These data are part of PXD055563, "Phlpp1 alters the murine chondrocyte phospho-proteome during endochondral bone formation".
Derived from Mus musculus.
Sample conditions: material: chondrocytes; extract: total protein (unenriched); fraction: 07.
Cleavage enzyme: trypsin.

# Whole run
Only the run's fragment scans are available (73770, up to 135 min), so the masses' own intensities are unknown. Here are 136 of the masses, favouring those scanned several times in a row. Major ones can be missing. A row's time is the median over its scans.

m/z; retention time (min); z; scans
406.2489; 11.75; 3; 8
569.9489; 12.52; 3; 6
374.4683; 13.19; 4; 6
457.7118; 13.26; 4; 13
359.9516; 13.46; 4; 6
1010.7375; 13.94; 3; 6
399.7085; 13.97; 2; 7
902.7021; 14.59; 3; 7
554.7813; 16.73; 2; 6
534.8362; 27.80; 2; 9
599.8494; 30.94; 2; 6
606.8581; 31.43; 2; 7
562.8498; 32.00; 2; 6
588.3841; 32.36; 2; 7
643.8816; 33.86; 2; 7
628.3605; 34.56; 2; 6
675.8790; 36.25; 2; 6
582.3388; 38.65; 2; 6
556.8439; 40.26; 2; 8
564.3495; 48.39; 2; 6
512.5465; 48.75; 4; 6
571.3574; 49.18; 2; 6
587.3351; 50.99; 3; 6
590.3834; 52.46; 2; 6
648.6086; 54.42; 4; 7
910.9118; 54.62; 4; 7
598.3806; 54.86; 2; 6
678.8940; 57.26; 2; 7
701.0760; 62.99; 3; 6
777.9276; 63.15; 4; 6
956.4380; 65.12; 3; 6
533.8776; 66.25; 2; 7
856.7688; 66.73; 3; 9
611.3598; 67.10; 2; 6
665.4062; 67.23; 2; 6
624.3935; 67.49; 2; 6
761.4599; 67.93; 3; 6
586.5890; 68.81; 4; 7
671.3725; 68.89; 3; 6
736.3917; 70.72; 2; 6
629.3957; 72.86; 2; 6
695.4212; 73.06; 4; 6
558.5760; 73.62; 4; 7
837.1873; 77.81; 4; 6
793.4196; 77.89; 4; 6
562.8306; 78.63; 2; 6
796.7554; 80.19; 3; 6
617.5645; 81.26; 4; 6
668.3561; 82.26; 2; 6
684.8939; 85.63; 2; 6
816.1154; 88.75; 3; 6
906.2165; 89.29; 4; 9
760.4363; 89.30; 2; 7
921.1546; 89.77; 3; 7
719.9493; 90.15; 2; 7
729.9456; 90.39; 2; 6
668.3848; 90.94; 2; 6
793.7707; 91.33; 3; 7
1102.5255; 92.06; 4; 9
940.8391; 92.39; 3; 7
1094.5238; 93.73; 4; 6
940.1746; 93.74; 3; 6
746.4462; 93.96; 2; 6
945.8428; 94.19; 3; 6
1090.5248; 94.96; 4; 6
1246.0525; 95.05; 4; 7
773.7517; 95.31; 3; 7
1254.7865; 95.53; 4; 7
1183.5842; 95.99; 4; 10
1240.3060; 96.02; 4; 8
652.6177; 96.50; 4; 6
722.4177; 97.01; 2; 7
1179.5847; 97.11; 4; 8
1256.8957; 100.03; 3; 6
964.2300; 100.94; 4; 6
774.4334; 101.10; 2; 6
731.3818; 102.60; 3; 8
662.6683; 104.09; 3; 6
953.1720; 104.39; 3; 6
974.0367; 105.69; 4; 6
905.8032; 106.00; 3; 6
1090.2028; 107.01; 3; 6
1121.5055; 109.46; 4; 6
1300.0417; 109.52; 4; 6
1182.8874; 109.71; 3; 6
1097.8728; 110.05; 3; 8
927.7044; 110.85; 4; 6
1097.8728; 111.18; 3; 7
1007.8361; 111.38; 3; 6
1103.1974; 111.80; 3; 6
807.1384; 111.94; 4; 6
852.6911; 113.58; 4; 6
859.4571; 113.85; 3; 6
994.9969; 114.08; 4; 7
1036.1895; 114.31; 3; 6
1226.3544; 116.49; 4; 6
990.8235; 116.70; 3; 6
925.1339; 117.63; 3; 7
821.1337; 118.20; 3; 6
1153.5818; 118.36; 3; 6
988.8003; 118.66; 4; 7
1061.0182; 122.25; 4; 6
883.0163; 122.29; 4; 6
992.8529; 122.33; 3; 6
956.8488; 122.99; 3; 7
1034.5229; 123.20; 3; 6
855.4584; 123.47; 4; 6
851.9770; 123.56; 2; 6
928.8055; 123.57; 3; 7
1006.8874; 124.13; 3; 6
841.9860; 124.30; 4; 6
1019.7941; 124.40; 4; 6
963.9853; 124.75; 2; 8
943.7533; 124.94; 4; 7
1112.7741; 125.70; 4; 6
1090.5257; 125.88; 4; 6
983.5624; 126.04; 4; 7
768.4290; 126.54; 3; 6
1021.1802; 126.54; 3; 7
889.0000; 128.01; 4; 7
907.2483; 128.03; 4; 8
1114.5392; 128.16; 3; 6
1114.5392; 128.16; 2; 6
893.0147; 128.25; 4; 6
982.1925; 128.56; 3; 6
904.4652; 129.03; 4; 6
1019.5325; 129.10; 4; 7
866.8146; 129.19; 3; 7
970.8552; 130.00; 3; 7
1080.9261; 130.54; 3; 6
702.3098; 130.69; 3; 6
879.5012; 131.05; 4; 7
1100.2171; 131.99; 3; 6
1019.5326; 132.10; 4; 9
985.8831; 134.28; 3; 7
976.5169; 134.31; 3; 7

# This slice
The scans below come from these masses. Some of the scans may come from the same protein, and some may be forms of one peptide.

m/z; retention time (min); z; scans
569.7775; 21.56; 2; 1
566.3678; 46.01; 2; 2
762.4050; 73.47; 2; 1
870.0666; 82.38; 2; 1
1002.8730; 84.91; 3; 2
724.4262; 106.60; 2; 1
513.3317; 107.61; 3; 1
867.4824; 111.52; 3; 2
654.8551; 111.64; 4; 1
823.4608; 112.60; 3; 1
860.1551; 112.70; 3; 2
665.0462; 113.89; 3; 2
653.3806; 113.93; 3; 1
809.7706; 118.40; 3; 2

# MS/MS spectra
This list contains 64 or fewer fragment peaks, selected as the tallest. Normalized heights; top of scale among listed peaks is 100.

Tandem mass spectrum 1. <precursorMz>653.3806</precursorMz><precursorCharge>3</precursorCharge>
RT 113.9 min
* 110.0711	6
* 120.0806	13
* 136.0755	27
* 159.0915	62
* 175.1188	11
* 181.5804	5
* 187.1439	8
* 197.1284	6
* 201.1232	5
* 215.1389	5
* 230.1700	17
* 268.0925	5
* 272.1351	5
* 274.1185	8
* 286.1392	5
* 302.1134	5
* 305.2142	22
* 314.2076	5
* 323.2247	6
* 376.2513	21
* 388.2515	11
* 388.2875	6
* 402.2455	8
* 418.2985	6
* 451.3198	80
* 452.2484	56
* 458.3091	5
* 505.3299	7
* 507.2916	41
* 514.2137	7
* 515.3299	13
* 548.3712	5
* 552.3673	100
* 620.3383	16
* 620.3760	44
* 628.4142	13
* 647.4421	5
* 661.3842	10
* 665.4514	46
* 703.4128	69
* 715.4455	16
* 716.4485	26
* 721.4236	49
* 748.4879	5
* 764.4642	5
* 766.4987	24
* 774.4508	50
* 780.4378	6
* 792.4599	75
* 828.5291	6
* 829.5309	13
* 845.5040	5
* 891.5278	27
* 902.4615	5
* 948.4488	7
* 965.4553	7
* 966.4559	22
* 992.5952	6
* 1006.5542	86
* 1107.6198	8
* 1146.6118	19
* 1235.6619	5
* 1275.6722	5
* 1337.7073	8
Candidate: [TMTpro]-AMLTAVDWTLTK[TMTpro]
Confidence: 99%
Assigned peaks:
- 451.32: y1
- 552.37: y2
- 665.45: y3
- 766.50: y4
- 376.25: b1
- 507.29: b2
- 620.38: b3
- 721.42: b4
- 792.46: b5
- 891.53: b6
- 1006.55: b7
- 647.44: y3-H2O
- 748.49: y4-H2O
- 703.41: b4-H2O
- 774.45: b5-H2O
- 1275.67: b9-H2O
- 764.46: a5
- 187.14: internal LT-CO
- 197.13: internal LT-H2O
- 215.14: internal LT
- 274.12: internal DW-CO
- 286.14: internal AVD
- 302.11: internal DW
- 159.09: imm W
- 305.21: whole tag

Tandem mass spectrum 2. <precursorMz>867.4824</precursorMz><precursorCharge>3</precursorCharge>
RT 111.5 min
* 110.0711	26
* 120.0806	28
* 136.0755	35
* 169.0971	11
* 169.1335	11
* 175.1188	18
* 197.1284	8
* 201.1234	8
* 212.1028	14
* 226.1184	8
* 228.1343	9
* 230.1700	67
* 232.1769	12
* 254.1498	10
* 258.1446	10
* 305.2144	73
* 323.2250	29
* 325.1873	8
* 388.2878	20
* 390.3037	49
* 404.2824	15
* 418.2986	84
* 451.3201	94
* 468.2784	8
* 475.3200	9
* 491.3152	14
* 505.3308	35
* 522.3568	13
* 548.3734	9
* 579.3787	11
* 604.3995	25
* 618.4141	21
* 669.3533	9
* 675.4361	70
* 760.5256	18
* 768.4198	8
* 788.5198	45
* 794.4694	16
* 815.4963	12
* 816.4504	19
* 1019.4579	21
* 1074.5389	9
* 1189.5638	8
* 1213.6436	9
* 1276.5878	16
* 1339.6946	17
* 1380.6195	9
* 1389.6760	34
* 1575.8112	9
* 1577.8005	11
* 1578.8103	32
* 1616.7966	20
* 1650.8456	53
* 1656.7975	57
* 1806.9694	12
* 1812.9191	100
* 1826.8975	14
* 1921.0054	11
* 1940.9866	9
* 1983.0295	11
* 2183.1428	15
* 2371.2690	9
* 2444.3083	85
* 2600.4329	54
Candidate: [TMTpro]-ISLGLPVGAVINC[Carbamidomethyl]ADNTGAK[TMTpro] + a sodium ion in place of a proton (+21.982 Da) (site open)
Confidence: 90%
Assigned peaks:
- 451.32: y1
- 522.36: y2
- 579.38: y3
- 794.47: y5
- 1276.59: y9
- 1389.68: y10
- 1616.80: y13
- 1812.92: y15
- 1983.03: y17
- 2183.14: y19
- 418.30: b1
- 505.33: b2
- 618.41: b3
- 675.44: b4
- 788.52: b5
- 1806.97: b15
- 1921.01: b16
- 390.30: a1
- 760.53: a5
- 2600.43: p
- 169.13: internal PV-CO
- 197.13: internal PV
- 201.12: internal SL
- 228.13: internal IN
- 254.15: internal PVG
- 258.14: internal SLG
- 325.19: internal PVGA
- 305.21: whole tag

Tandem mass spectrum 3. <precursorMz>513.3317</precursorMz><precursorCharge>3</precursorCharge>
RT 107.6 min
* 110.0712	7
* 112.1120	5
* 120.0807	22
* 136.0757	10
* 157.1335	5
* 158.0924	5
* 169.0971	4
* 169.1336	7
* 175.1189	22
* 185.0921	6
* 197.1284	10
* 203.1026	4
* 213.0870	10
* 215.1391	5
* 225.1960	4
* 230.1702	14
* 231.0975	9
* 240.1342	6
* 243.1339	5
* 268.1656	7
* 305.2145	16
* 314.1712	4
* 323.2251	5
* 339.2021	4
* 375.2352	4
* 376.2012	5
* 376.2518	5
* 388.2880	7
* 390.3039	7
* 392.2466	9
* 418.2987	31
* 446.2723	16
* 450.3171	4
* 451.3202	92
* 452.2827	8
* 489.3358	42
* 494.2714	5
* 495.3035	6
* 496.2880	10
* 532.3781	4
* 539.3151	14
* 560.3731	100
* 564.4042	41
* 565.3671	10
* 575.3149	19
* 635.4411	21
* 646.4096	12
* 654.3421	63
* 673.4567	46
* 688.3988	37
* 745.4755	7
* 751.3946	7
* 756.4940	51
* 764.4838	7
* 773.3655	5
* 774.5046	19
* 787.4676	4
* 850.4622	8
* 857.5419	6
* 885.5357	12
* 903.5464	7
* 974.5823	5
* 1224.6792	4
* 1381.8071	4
Candidate: [TMTpro]-LAALTEALK[TMTpro]
Confidence: 99%
Assigned peaks:
- 451.32: y1
- 564.40: y2
- 635.44: y3
- 764.48: y4
- 418.30: b1
- 489.34: b2
- 560.37: b3
- 673.46: b4
- 774.50: b5
- 903.55: b6
- 974.58: b7
- 756.49: b5-H2O
- 885.54: b6-H2O
- 390.30: a1
- 532.38: a3
- 197.13: internal LT-H2O
- 203.10: internal TE-CO
- 213.09: internal TE-H2O
- 215.14: internal LT
- 231.10: internal TE
- 314.17: internal EAL
- 305.21: whole tag

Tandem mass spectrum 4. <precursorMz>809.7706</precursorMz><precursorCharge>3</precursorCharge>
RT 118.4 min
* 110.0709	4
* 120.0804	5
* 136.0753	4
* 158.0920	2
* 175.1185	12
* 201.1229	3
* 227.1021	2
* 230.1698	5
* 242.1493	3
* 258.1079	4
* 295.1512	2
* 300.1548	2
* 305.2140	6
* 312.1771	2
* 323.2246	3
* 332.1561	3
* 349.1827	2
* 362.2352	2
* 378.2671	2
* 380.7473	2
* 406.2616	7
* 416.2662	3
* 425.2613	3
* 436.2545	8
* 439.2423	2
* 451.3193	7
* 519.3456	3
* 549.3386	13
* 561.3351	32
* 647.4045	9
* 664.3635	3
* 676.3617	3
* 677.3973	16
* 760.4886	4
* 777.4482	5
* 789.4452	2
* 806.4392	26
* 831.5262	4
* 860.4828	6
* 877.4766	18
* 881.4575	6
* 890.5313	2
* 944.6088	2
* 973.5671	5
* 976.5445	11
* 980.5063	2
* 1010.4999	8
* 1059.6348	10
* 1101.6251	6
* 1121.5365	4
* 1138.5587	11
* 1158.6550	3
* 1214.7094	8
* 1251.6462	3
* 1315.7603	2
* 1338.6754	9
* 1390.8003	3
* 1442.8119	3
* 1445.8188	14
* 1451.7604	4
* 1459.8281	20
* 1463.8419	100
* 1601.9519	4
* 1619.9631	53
Candidate: [TMTpro]-MLQEAVLSIQEAQQELHR
Confidence: 99%
Assigned peaks:
- 175.12: y1
- 312.18: y2
- 425.26: y3
- 881.46: y7
- 1010.50: y8
- 1138.56: y9
- 1251.65: y10
- 1338.68: y11
- 1451.76: y12
- 436.25: b1
- 549.34: b2
- 677.40: b3
- 806.44: b4
- 877.48: b5
- 976.54: b6
- 158.09: y1-NH3
- 295.15: y2-NH3
- 1121.54: y9-NH3
- 1158.66: b8-H2O
- 300.15: internal EAV
- 110.07: imm H
- 305.21: whole tag
Apparently also in the isolation window: [TMTpro]-TLQLALDLVSSR/2 at m/z 810.49, with y3 349.18, b2 519.35, y5 561.34, b3 647.40, y6 676.36, b4 760.49, y7 789.45, b5 831.53, y8 860.48, b6 944.61, y9 973.57, b7 1059.63, y10 1101.63, y11 1214.71

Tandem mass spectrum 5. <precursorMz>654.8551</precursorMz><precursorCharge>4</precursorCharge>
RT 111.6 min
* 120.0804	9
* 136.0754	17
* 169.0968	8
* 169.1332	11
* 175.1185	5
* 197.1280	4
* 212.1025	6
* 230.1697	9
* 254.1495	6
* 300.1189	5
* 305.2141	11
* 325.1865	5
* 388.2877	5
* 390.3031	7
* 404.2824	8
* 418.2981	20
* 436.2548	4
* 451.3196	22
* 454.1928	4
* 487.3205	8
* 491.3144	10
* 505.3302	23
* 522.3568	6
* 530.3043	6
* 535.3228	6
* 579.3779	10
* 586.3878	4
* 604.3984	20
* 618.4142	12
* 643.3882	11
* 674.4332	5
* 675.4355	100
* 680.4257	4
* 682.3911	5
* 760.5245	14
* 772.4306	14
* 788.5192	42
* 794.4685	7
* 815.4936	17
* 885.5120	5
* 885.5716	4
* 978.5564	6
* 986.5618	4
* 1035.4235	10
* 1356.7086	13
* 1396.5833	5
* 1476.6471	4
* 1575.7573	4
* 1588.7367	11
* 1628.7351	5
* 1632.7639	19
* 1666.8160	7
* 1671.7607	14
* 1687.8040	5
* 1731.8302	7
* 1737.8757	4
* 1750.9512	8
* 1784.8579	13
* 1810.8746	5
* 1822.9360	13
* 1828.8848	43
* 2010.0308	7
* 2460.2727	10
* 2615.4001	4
Against scan 2, the neutral mass is about 15.97 Da heavier. Shared peaks include scan 2's b2, b3, b4, b5, y1, y2, y3 and y5. Moved by the same mass: that scan's b15 to 1822.94, y13 to 1632.76, y15 to 1828.88.
Candidate: [TMTpro]-ISLGLPVGAVINC[Carbamidomethyl]ADNTGAK[TMTpro] and a calcium ion in place of two protons (+37.947 Da), position not fixed by the fragments
Confidence: 90%
Assigned peaks:
- 451.32: y1
- 522.36: y2
- 579.38: y3
- 680.43: y4
- 794.47: y5
- 1632.76: y13
- 1731.83: y14
- 1828.88: y15
- 418.30: b1
- 505.33: b2
- 618.41: b3
- 675.44: b4
- 788.52: b5
- 885.57: b6
- 1822.94: b15
- 1810.87: y15-H2O
- 487.32: b2-H2O
- 390.30: a1
- 760.52: a5
- 169.13: internal PV-CO
- 197.13: internal PV
- 254.15: internal PVG
- 325.19: internal PVGA
- 305.21: whole tag

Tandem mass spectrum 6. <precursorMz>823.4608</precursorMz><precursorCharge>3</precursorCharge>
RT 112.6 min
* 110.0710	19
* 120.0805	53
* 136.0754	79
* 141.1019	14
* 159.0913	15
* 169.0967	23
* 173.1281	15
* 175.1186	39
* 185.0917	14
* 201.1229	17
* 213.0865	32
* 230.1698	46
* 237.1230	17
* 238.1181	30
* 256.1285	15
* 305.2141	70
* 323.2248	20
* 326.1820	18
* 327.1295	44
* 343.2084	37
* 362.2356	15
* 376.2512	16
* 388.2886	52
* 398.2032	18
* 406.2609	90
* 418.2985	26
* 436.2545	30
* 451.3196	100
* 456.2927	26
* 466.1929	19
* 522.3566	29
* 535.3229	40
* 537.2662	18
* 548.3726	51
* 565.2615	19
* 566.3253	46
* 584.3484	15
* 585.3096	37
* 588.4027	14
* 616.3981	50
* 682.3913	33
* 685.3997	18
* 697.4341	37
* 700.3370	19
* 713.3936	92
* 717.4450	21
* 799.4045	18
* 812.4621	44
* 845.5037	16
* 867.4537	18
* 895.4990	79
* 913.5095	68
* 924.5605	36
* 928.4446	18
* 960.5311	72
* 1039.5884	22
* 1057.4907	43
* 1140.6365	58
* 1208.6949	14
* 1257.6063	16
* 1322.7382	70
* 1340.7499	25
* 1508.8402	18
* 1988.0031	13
Candidate: [TMTpro]-TPLTQDPASITDNLLQLPAR
Confidence: 99%
Assigned peaks:
- 175.12: y1
- 343.21: y3
- 456.29: y4
- 584.35: y5
- 697.43: y6
- 924.56: y8
- 1039.59: y9
- 1140.64: y10
- 1340.75: y12
- 1508.84: y14
- 406.26: b1
- 616.40: b3
- 717.45: b4
- 845.50: b5
- 960.53: b6
- 326.18: y3-NH3
- 1322.74: y12-H2O
- 867.45: y16-H2O++
- 588.40: a3
- 238.12: internal PAS-H2O
- 256.13: internal PAS
- 305.21: whole tag

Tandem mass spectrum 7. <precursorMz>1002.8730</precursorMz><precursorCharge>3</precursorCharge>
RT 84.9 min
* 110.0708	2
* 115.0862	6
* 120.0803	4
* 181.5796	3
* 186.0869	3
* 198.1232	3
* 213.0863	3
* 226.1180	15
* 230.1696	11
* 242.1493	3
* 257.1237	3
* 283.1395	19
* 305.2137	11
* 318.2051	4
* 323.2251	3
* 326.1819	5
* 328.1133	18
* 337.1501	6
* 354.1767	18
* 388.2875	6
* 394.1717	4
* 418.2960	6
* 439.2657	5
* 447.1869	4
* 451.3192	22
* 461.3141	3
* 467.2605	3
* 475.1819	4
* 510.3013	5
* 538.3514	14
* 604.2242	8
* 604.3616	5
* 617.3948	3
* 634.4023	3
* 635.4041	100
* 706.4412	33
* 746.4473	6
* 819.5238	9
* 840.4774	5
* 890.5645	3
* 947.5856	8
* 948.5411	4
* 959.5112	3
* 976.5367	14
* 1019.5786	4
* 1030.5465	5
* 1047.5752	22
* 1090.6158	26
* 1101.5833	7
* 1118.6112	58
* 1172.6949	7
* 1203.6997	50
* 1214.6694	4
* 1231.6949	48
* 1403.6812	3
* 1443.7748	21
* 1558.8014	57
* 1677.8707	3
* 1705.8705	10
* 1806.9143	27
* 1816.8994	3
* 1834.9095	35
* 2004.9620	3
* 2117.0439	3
Candidate: [TMTpro]-RVGETEAALPDDFEPQGALAPSK[TMTpro]
Confidence: 99%
Assigned peaks:
- 451.32: y1
- 538.35: y2
- 635.40: y3
- 318.21: y3++
- 706.44: y4
- 819.52: y5
- 890.56: y6
- 947.59: y7
- 1172.69: y9
- 461.31: b1
- 746.45: b4
- 976.54: b6
- 1047.58: b7
- 1118.61: b8
- 1231.69: b9
- 1443.77: b11
- 1558.80: b12
- 1705.87: b13
- 1834.91: b14
- 2117.04: b17
- 617.39: y3-H2O
- 959.51: b6-NH3
- 1030.55: b7-NH3
- 1101.58: b8-NH3
- 1214.67: b9-NH3
- 1816.90: b14-H2O
- 948.54: a6
- 1019.58: a7
- 1090.62: a8
- 1203.70: a9
- 1677.87: a13
- 1806.91: a14
- 186.09: internal QG
- 198.12: internal PQ-CO
- 213.09: internal PD
- 226.12: internal PQ
- 242.15: internal GAL
- 257.12: internal QGA
- 283.14: internal PQG
- 328.11: internal PDD
- 354.18: internal PQGA
- 467.26: internal PQGAL
- 475.18: internal PDDF
- 604.22: internal PDDFE
- 120.08: imm F
- 305.21: whole tag

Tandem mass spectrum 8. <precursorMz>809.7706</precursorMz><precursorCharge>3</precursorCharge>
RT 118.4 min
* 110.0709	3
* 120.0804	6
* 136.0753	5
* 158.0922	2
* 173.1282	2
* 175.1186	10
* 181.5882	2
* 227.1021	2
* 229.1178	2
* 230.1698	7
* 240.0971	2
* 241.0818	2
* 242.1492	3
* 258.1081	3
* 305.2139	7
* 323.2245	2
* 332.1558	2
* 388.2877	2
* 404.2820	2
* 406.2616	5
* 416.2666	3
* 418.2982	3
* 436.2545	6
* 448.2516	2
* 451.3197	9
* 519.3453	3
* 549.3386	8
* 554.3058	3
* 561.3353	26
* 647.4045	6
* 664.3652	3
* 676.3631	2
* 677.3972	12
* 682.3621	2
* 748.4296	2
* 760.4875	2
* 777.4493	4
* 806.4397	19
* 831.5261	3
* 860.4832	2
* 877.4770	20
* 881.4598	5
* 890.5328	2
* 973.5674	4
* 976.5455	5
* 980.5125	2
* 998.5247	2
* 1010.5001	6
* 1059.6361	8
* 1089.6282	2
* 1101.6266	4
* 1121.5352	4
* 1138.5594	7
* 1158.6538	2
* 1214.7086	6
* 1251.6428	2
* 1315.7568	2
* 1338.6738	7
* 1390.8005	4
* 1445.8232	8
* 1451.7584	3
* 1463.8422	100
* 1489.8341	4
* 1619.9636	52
The same precursor as scan 4 and at about the same time. Shared peaks include scan 4's b6, y1, y7, y8, y9, y10, y11 and y12.
Candidate: [TMTpro]-MLQEAVLSIQEAQQELHR
Confidence: 99%
Assigned peaks:
- 175.12: y1
- 554.31: y4
- 682.36: y5
- 881.46: y7
- 1010.50: y8
- 1138.56: y9
- 1251.64: y10
- 1338.67: y11
- 1451.76: y12
- 436.25: b1
- 549.34: b2
- 677.40: b3
- 806.44: b4
- 877.48: b5
- 976.55: b6
- 1089.63: b7
- 158.09: y1-NH3
- 1121.54: y9-NH3
- 1158.65: b8-H2O
- 110.07: imm H
- 305.21: whole tag
Apparently also in the isolation window: [TMTpro]-TLQLALDLVSSR/2 at m/z 810.49, with y4 448.25, b2 519.35, y5 561.34, b3 647.40, y6 676.36, b4 760.49, b5 831.53, y8 860.48, y9 973.57, b7 1059.64, y10 1101.63, y11 1214.71

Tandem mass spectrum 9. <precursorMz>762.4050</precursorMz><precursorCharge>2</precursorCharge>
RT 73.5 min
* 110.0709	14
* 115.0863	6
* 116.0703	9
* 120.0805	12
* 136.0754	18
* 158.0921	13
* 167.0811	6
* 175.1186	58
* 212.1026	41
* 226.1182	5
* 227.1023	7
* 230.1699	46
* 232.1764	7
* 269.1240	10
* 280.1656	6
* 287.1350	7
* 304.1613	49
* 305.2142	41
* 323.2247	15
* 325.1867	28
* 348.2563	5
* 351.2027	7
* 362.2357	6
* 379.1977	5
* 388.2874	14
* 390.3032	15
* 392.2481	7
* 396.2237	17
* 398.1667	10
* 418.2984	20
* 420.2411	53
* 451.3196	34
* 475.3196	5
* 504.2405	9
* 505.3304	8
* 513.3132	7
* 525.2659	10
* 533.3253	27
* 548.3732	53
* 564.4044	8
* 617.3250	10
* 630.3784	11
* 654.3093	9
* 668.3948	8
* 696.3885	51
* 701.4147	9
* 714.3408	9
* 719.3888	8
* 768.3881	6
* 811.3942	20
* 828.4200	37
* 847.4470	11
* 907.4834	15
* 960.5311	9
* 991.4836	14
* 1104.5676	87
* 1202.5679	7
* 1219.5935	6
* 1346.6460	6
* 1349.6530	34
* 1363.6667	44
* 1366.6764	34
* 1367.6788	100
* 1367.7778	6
Candidate: [TMTpro]-DLYPNLAEER
Confidence: 99%
Assigned peaks:
- 175.12: y1
- 304.16: y2
- 504.24: y4
- 617.33: y5
- 828.42: y7
- 991.48: y8
- 1104.57: y9
- 420.24: b1
- 533.33: b2
- 696.39: b3
- 907.48: b5
- 158.09: y1-NH3
- 287.14: y2-NH3
- 714.34: y6-NH3
- 811.39: y7-NH3
- 392.25: a1
- 505.33: a2
- 668.39: a3
- 325.19: internal PNL
- 396.22: internal PNLA
- 525.27: internal PNLAE
- 654.31: internal PNLAEE
- 136.08: imm Y
- 305.21: whole tag

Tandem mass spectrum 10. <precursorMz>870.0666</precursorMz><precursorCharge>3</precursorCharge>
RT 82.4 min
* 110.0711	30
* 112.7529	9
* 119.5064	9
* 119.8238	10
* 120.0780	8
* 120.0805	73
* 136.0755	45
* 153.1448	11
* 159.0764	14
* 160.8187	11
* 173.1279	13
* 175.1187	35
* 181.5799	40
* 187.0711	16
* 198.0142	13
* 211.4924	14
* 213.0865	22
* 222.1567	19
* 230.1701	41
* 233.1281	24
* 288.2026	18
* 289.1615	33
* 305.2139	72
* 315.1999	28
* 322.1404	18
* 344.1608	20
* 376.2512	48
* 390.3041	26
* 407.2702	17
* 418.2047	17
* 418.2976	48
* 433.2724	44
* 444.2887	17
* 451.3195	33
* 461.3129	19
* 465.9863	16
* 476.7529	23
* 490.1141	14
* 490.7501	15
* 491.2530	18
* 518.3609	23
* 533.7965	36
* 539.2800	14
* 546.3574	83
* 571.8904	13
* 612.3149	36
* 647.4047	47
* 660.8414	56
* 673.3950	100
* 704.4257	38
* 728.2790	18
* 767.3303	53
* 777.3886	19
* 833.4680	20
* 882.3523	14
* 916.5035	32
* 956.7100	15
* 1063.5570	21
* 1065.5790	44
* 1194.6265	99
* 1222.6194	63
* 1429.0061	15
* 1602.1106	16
Candidate: [TMTpro]-AGITGETEFAEADQDFSDENR isolated at M+2
Confidence: 99%
Assigned peaks:
- 175.12: y1
- 289.16: y2
- 418.20: y3
- 767.33: y6
- 882.35: y7
- 376.25: b1
- 433.27: b2
- 546.36: b3
- 647.40: b4
- 704.43: b5
- 833.47: b6
- 1063.56: b8
- 916.50: b7-H2O
- 518.36: a3
- 120.08: imm F
- 305.21: whole tag

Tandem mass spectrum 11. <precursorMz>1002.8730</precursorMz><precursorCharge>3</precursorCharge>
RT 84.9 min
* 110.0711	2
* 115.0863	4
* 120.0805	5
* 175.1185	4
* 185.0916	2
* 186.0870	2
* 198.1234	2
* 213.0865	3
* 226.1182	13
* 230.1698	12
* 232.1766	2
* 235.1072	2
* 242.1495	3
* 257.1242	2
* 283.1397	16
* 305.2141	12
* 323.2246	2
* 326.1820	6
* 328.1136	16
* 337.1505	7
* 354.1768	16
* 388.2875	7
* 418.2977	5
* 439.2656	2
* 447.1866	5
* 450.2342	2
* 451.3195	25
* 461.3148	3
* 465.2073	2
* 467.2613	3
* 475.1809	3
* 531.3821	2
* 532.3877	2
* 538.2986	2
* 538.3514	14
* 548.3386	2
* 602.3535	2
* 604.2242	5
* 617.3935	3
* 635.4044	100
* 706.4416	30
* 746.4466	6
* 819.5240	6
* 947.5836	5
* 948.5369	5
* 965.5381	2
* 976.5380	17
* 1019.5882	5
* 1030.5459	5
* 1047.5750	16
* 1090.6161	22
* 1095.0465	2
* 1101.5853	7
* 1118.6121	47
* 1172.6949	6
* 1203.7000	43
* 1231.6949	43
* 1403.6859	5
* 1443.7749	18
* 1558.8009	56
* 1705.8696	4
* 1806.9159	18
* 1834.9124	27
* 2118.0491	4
The same precursor as scan 7 and at about the same time. The peaks in common include that scan's b14, y1, y2, y3, y4, y5, y7 and y9.
Candidate: [TMTpro]-RVGETEAALPDDFEPQGALAPSK[TMTpro]
Confidence: 99%
Assigned peaks:
- 451.32: y1
- 538.35: y2
- 635.40: y3
- 706.44: y4
- 819.52: y5
- 947.58: y7
- 1172.69: y9
- 461.31: b1
- 746.45: b4
- 976.54: b6
- 1047.58: b7
- 1118.61: b8
- 1231.69: b9
- 1443.77: b11
- 1558.80: b12
- 1705.87: b13
- 1834.91: b14
- 617.39: y3-H2O
- 1030.55: b7-NH3
- 1101.59: b8-NH3
- 532.39: a2
- 948.54: a6
- 1090.62: a8
- 1203.70: a9
- 1806.92: a14
- 185.09: internal PS
- 186.09: internal QG
- 198.12: internal PQ-CO
- 213.09: internal PD
- 226.12: internal PQ
- 242.15: internal GAL
- 257.12: internal QGA
- 283.14: internal PQG
- 328.11: internal PDD
- 354.18: internal PQGA
- 467.26: internal PQGAL
- 475.18: internal PDDF
- 538.30: internal PQGALA
- 604.22: internal PDDFE
- 120.08: imm F
- 305.21: whole tag

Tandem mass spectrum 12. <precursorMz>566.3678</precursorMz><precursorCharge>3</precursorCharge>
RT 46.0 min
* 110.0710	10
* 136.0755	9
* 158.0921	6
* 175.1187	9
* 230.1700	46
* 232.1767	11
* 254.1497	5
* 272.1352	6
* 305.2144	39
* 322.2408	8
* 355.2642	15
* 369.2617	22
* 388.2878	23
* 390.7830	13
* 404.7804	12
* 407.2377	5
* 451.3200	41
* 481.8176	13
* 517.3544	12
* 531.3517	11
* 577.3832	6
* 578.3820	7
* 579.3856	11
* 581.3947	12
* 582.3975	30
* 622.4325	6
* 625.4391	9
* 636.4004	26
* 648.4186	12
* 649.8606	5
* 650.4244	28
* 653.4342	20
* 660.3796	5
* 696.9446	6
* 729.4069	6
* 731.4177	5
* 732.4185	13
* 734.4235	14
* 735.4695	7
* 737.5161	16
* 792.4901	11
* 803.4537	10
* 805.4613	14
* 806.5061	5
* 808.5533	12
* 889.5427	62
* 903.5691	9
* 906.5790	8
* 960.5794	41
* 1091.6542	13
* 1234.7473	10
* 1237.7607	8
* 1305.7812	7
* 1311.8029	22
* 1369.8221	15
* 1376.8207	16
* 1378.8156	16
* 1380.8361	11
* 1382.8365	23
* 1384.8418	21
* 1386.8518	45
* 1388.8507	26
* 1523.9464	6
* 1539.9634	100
Candidate: [TMTpro]-K[TMTpro]APGVANK[TMTpro]
Confidence: 99%
Assigned peaks:
- 451.32: y1
- 636.40: y3
- 735.47: y4
- 792.49: y5
- 889.54: y6
- 960.58: y7
- 737.52: b1
- 369.26: b1++
- 808.55: b2
- 404.78: b2++
- 481.82: b4++
- 531.35: b5++
- 254.15: internal PGV
- 305.21: whole tag

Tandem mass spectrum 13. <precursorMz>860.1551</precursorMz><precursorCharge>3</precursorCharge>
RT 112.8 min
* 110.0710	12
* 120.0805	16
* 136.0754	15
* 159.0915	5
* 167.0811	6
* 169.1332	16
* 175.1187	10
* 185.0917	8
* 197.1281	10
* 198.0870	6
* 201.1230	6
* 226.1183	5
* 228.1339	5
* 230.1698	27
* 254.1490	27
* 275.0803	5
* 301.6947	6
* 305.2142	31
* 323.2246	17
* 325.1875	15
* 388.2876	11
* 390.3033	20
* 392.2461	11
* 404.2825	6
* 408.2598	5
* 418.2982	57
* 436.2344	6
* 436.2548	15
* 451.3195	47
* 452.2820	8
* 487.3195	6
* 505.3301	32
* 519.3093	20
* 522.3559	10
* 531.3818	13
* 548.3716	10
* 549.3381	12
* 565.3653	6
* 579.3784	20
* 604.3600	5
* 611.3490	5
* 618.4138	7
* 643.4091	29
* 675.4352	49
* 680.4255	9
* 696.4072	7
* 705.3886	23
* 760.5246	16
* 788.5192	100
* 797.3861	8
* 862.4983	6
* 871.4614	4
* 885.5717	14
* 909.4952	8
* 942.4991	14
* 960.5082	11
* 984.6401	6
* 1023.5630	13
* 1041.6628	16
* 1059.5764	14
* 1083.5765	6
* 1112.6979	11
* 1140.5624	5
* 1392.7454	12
Against scan 2, the neutral mass is about 21.98 Da lighter. Shared peaks include scan 2's b1, b2, b3, b4, b5, y1, y2 and y3.
Candidate: [TMTpro]-ISLGLPVGAVINC[Carbamidomethyl]ADNTGAK[TMTpro]
Confidence: 99%
Assigned peaks:
- 451.32: y1
- 522.36: y2
- 579.38: y3
- 680.43: y4
- 909.50: y6
- 1140.56: y8
- 418.30: b1
- 505.33: b2
- 618.41: b3
- 675.44: b4
- 788.52: b5
- 885.57: b6
- 984.64: b7
- 1041.66: b8
- 1112.70: b9
- 487.32: b2-H2O
- 390.30: a1
- 760.52: a5
- 169.13: internal PV-CO
- 197.13: internal PV
- 201.12: internal SL
- 228.13: internal IN
- 254.15: internal PVG
- 275.08: internal NC[Carbamidomethyl]
- 325.19: internal PVGA
- 305.21: whole tag

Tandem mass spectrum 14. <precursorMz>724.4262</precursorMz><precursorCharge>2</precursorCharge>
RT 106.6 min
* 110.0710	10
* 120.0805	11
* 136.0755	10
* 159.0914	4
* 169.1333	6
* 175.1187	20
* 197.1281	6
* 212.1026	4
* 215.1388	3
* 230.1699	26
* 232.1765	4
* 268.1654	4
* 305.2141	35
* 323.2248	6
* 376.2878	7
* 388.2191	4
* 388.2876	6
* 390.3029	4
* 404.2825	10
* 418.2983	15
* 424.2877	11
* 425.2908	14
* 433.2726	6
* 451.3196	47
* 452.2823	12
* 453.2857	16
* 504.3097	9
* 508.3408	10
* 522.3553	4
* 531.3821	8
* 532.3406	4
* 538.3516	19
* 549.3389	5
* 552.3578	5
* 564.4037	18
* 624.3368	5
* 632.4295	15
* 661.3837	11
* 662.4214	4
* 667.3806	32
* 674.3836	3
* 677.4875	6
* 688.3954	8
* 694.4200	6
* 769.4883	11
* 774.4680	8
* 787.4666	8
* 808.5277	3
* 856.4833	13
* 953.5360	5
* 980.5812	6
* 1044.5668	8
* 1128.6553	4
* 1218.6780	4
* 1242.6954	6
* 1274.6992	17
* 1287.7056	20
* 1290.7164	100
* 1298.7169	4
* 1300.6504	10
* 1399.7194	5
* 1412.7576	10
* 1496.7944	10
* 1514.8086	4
Candidate: [TMTpro]-VQELVSALER
Confidence: 90%
Assigned peaks:
- 175.12: y1
- 674.38: y6
- 787.47: y7
- 1044.57: y9
- 404.28: b1
- 532.34: b2
- 661.38: b3
- 774.47: b4
- 376.29: a1
- 305.21: whole tag

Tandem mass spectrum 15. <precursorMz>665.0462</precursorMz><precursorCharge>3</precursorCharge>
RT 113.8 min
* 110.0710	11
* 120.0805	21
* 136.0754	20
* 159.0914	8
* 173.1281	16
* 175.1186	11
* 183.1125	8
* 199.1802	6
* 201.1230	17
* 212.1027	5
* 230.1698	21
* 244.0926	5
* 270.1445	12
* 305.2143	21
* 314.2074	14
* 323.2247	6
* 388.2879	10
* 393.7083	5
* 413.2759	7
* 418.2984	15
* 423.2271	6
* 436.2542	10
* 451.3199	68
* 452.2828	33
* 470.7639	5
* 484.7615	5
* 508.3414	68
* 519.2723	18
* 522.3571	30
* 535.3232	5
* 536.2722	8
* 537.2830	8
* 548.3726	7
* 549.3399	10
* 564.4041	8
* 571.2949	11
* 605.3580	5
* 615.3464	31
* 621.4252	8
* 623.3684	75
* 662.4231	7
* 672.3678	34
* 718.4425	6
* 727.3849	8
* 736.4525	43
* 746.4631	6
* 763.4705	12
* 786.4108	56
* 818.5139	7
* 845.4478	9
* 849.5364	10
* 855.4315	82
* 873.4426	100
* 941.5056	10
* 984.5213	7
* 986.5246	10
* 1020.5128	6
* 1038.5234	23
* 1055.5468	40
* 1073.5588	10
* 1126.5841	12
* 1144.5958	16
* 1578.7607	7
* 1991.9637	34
Candidate: [TMTpro]-FYGNSLSALLDGK[TMTpro]
Confidence: 99%
Assigned peaks:
- 451.32: y1
- 508.34: y2
- 623.37: y3
- 736.45: y4
- 849.54: y5
- 452.28: b1
- 615.35: b2
- 672.37: b3
- 786.41: b4
- 873.44: b5
- 986.52: b6
- 1073.56: b7
- 1144.60: b8
- 605.36: y3-H2O
- 718.44: y4-H2O
- 855.43: b5-H2O
- 1055.55: b7-H2O
- 1126.58: b8-H2O
- 845.45: a5
- 173.13: internal SL-CO
- 183.11: internal SL-H2O
- 201.12: internal SL
- 120.08: imm F
- 136.08: imm Y
- 305.21: whole tag

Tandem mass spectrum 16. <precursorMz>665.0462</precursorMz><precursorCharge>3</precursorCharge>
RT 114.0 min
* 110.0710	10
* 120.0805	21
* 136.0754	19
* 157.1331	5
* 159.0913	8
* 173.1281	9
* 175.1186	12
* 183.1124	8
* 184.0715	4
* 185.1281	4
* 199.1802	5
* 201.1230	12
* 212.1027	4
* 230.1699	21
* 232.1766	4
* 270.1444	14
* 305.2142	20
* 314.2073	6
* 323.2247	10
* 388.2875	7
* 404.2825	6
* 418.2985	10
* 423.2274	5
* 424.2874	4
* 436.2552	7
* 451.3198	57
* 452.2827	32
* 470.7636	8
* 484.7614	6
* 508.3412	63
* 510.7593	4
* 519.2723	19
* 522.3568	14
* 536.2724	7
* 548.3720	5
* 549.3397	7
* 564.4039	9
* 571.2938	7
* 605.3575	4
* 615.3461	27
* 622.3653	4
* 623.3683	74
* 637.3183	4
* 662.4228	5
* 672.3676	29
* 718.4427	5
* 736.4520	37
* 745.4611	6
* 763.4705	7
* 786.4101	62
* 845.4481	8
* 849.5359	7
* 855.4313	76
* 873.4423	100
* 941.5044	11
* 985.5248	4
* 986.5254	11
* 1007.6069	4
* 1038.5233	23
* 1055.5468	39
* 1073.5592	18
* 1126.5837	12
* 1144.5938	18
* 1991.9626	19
Same precursor as scan 15 and at about the same time. The peaks in common include that scan's b6, b7, b8, y1, y2, y3, y4 and y5.
Candidate: [TMTpro]-FYGNSLSALLDGK[TMTpro]
Confidence: 99%
Assigned peaks:
- 451.32: y1
- 508.34: y2
- 623.37: y3
- 736.45: y4
- 849.54: y5
- 1007.61: y7
- 452.28: b1
- 615.35: b2
- 672.37: b3
- 786.41: b4
- 873.44: b5
- 986.53: b6
- 1073.56: b7
- 1144.59: b8
- 605.36: y3-H2O
- 718.44: y4-H2O
- 855.43: b5-H2O
- 1055.55: b7-H2O
- 1126.58: b8-H2O
- 424.29: a1
- 845.45: a5
- 157.13: internal AL-CO
- 173.13: internal SL-CO
- 183.11: internal SL-H2O
- 185.13: internal AL
- 201.12: internal SL
- 120.08: imm F
- 136.08: imm Y
- 305.21: whole tag

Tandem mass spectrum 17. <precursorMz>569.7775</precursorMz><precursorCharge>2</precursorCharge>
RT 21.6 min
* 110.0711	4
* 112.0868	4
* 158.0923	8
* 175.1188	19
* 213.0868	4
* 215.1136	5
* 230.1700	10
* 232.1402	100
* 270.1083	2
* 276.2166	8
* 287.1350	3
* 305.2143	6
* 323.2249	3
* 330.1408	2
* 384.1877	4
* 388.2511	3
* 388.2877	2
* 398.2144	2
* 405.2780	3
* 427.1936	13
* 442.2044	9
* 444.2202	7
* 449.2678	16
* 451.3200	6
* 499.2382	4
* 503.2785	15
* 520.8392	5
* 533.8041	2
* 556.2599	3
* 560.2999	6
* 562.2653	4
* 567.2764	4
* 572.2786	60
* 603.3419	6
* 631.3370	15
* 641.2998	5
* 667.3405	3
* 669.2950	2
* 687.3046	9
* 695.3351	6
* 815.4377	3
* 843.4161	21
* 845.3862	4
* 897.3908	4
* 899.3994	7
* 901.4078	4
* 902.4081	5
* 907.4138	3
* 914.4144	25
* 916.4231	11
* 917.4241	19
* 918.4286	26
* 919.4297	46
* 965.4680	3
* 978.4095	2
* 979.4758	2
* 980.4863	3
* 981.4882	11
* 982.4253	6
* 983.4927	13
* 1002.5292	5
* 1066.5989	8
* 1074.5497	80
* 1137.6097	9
Candidate: [TMTpro]-M[Oxidation]DGAPDGR
Confidence: 99%
Assigned peaks:
- 175.12: y1
- 232.14: y2
- 444.22: y4
- 572.28: y6
- 687.30: y7
- 567.28: b2
- 695.34: b4
- 907.41: b6
- 158.09: y1-NH3
- 215.11: y2-NH3
- 330.14: y3-NH3
- 427.19: y4-NH3
- 669.30: y7-H2O
- 503.28: b2-CH4SO
- 560.30: b3-CH4SO
- 631.34: b4-CH4SO
- 843.42: b6-CH4SO
- 667.34: a4
- 270.11: internal PDG
- 112.09: imm R-NH3
- 305.21: whole tag

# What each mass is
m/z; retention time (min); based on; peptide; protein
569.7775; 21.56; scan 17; [TMTpro]-M[Oxidation]DGAPDGR; Smarca5
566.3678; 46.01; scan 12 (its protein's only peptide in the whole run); [TMTpro]-K[TMTpro]APGVANK[TMTpro]; Cxadr (rests on one peptide)
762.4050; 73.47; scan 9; [TMTpro]-DLYPNLAEER; Mcc
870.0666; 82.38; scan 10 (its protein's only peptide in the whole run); [TMTpro]-AGITGETEFAEADQDFSDENR isolated at M+2; Atp9b (rests on one peptide)
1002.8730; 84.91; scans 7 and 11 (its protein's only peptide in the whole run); [TMTpro]-RVGETEAALPDDFEPQGALAPSK[TMTpro]; Polr1g (rests on one peptide)
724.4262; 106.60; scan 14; [TMTpro]-VQELVSALER; Mcc
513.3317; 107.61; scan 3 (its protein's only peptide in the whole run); [TMTpro]-LAALTEALK[TMTpro]; Shq1 (rests on one peptide)
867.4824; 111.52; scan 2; [TMTpro]-ISLGLPVGAVINC[Carbamidomethyl]ADNTGAK[TMTpro], carrying a sodium ion in place of a proton (+21.982 Da) at an undetermined site; Rpl23
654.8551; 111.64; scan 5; [TMTpro]-ISLGLPVGAVINC[Carbamidomethyl]ADNTGAK[TMTpro] + a calcium ion in place of two protons (+37.947 Da) (site open); Rpl23
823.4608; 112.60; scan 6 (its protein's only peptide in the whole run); [TMTpro]-TPLTQDPASITDNLLQLPAR; Ess2 (rests on one peptide)
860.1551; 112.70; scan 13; [TMTpro]-ISLGLPVGAVINC[Carbamidomethyl]ADNTGAK[TMTpro]; Rpl23
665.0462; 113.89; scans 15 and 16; [TMTpro]-FYGNSLSALLDGK[TMTpro]; Osbpl5
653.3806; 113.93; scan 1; [TMTpro]-AMLTAVDWTLTK[TMTpro]; Atp13a1
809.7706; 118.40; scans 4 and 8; [TMTpro]-MLQEAVLSIQEAQQELHR; Osbpl5

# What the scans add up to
- Scans 4, 8, 15 and 16: 2 peptides of Oxysterol-binding protein-related protein 5 (Osbpl5, Q9ER64). These scans cover residues 505-517 and 812-829 of its 874 residues.
- Scans 9 and 14: 2 peptides of Mutated in colorectal cancers (Mcc, E9PWI3). These scans cover residues 394-403 and 911-920 of its 1003 residues.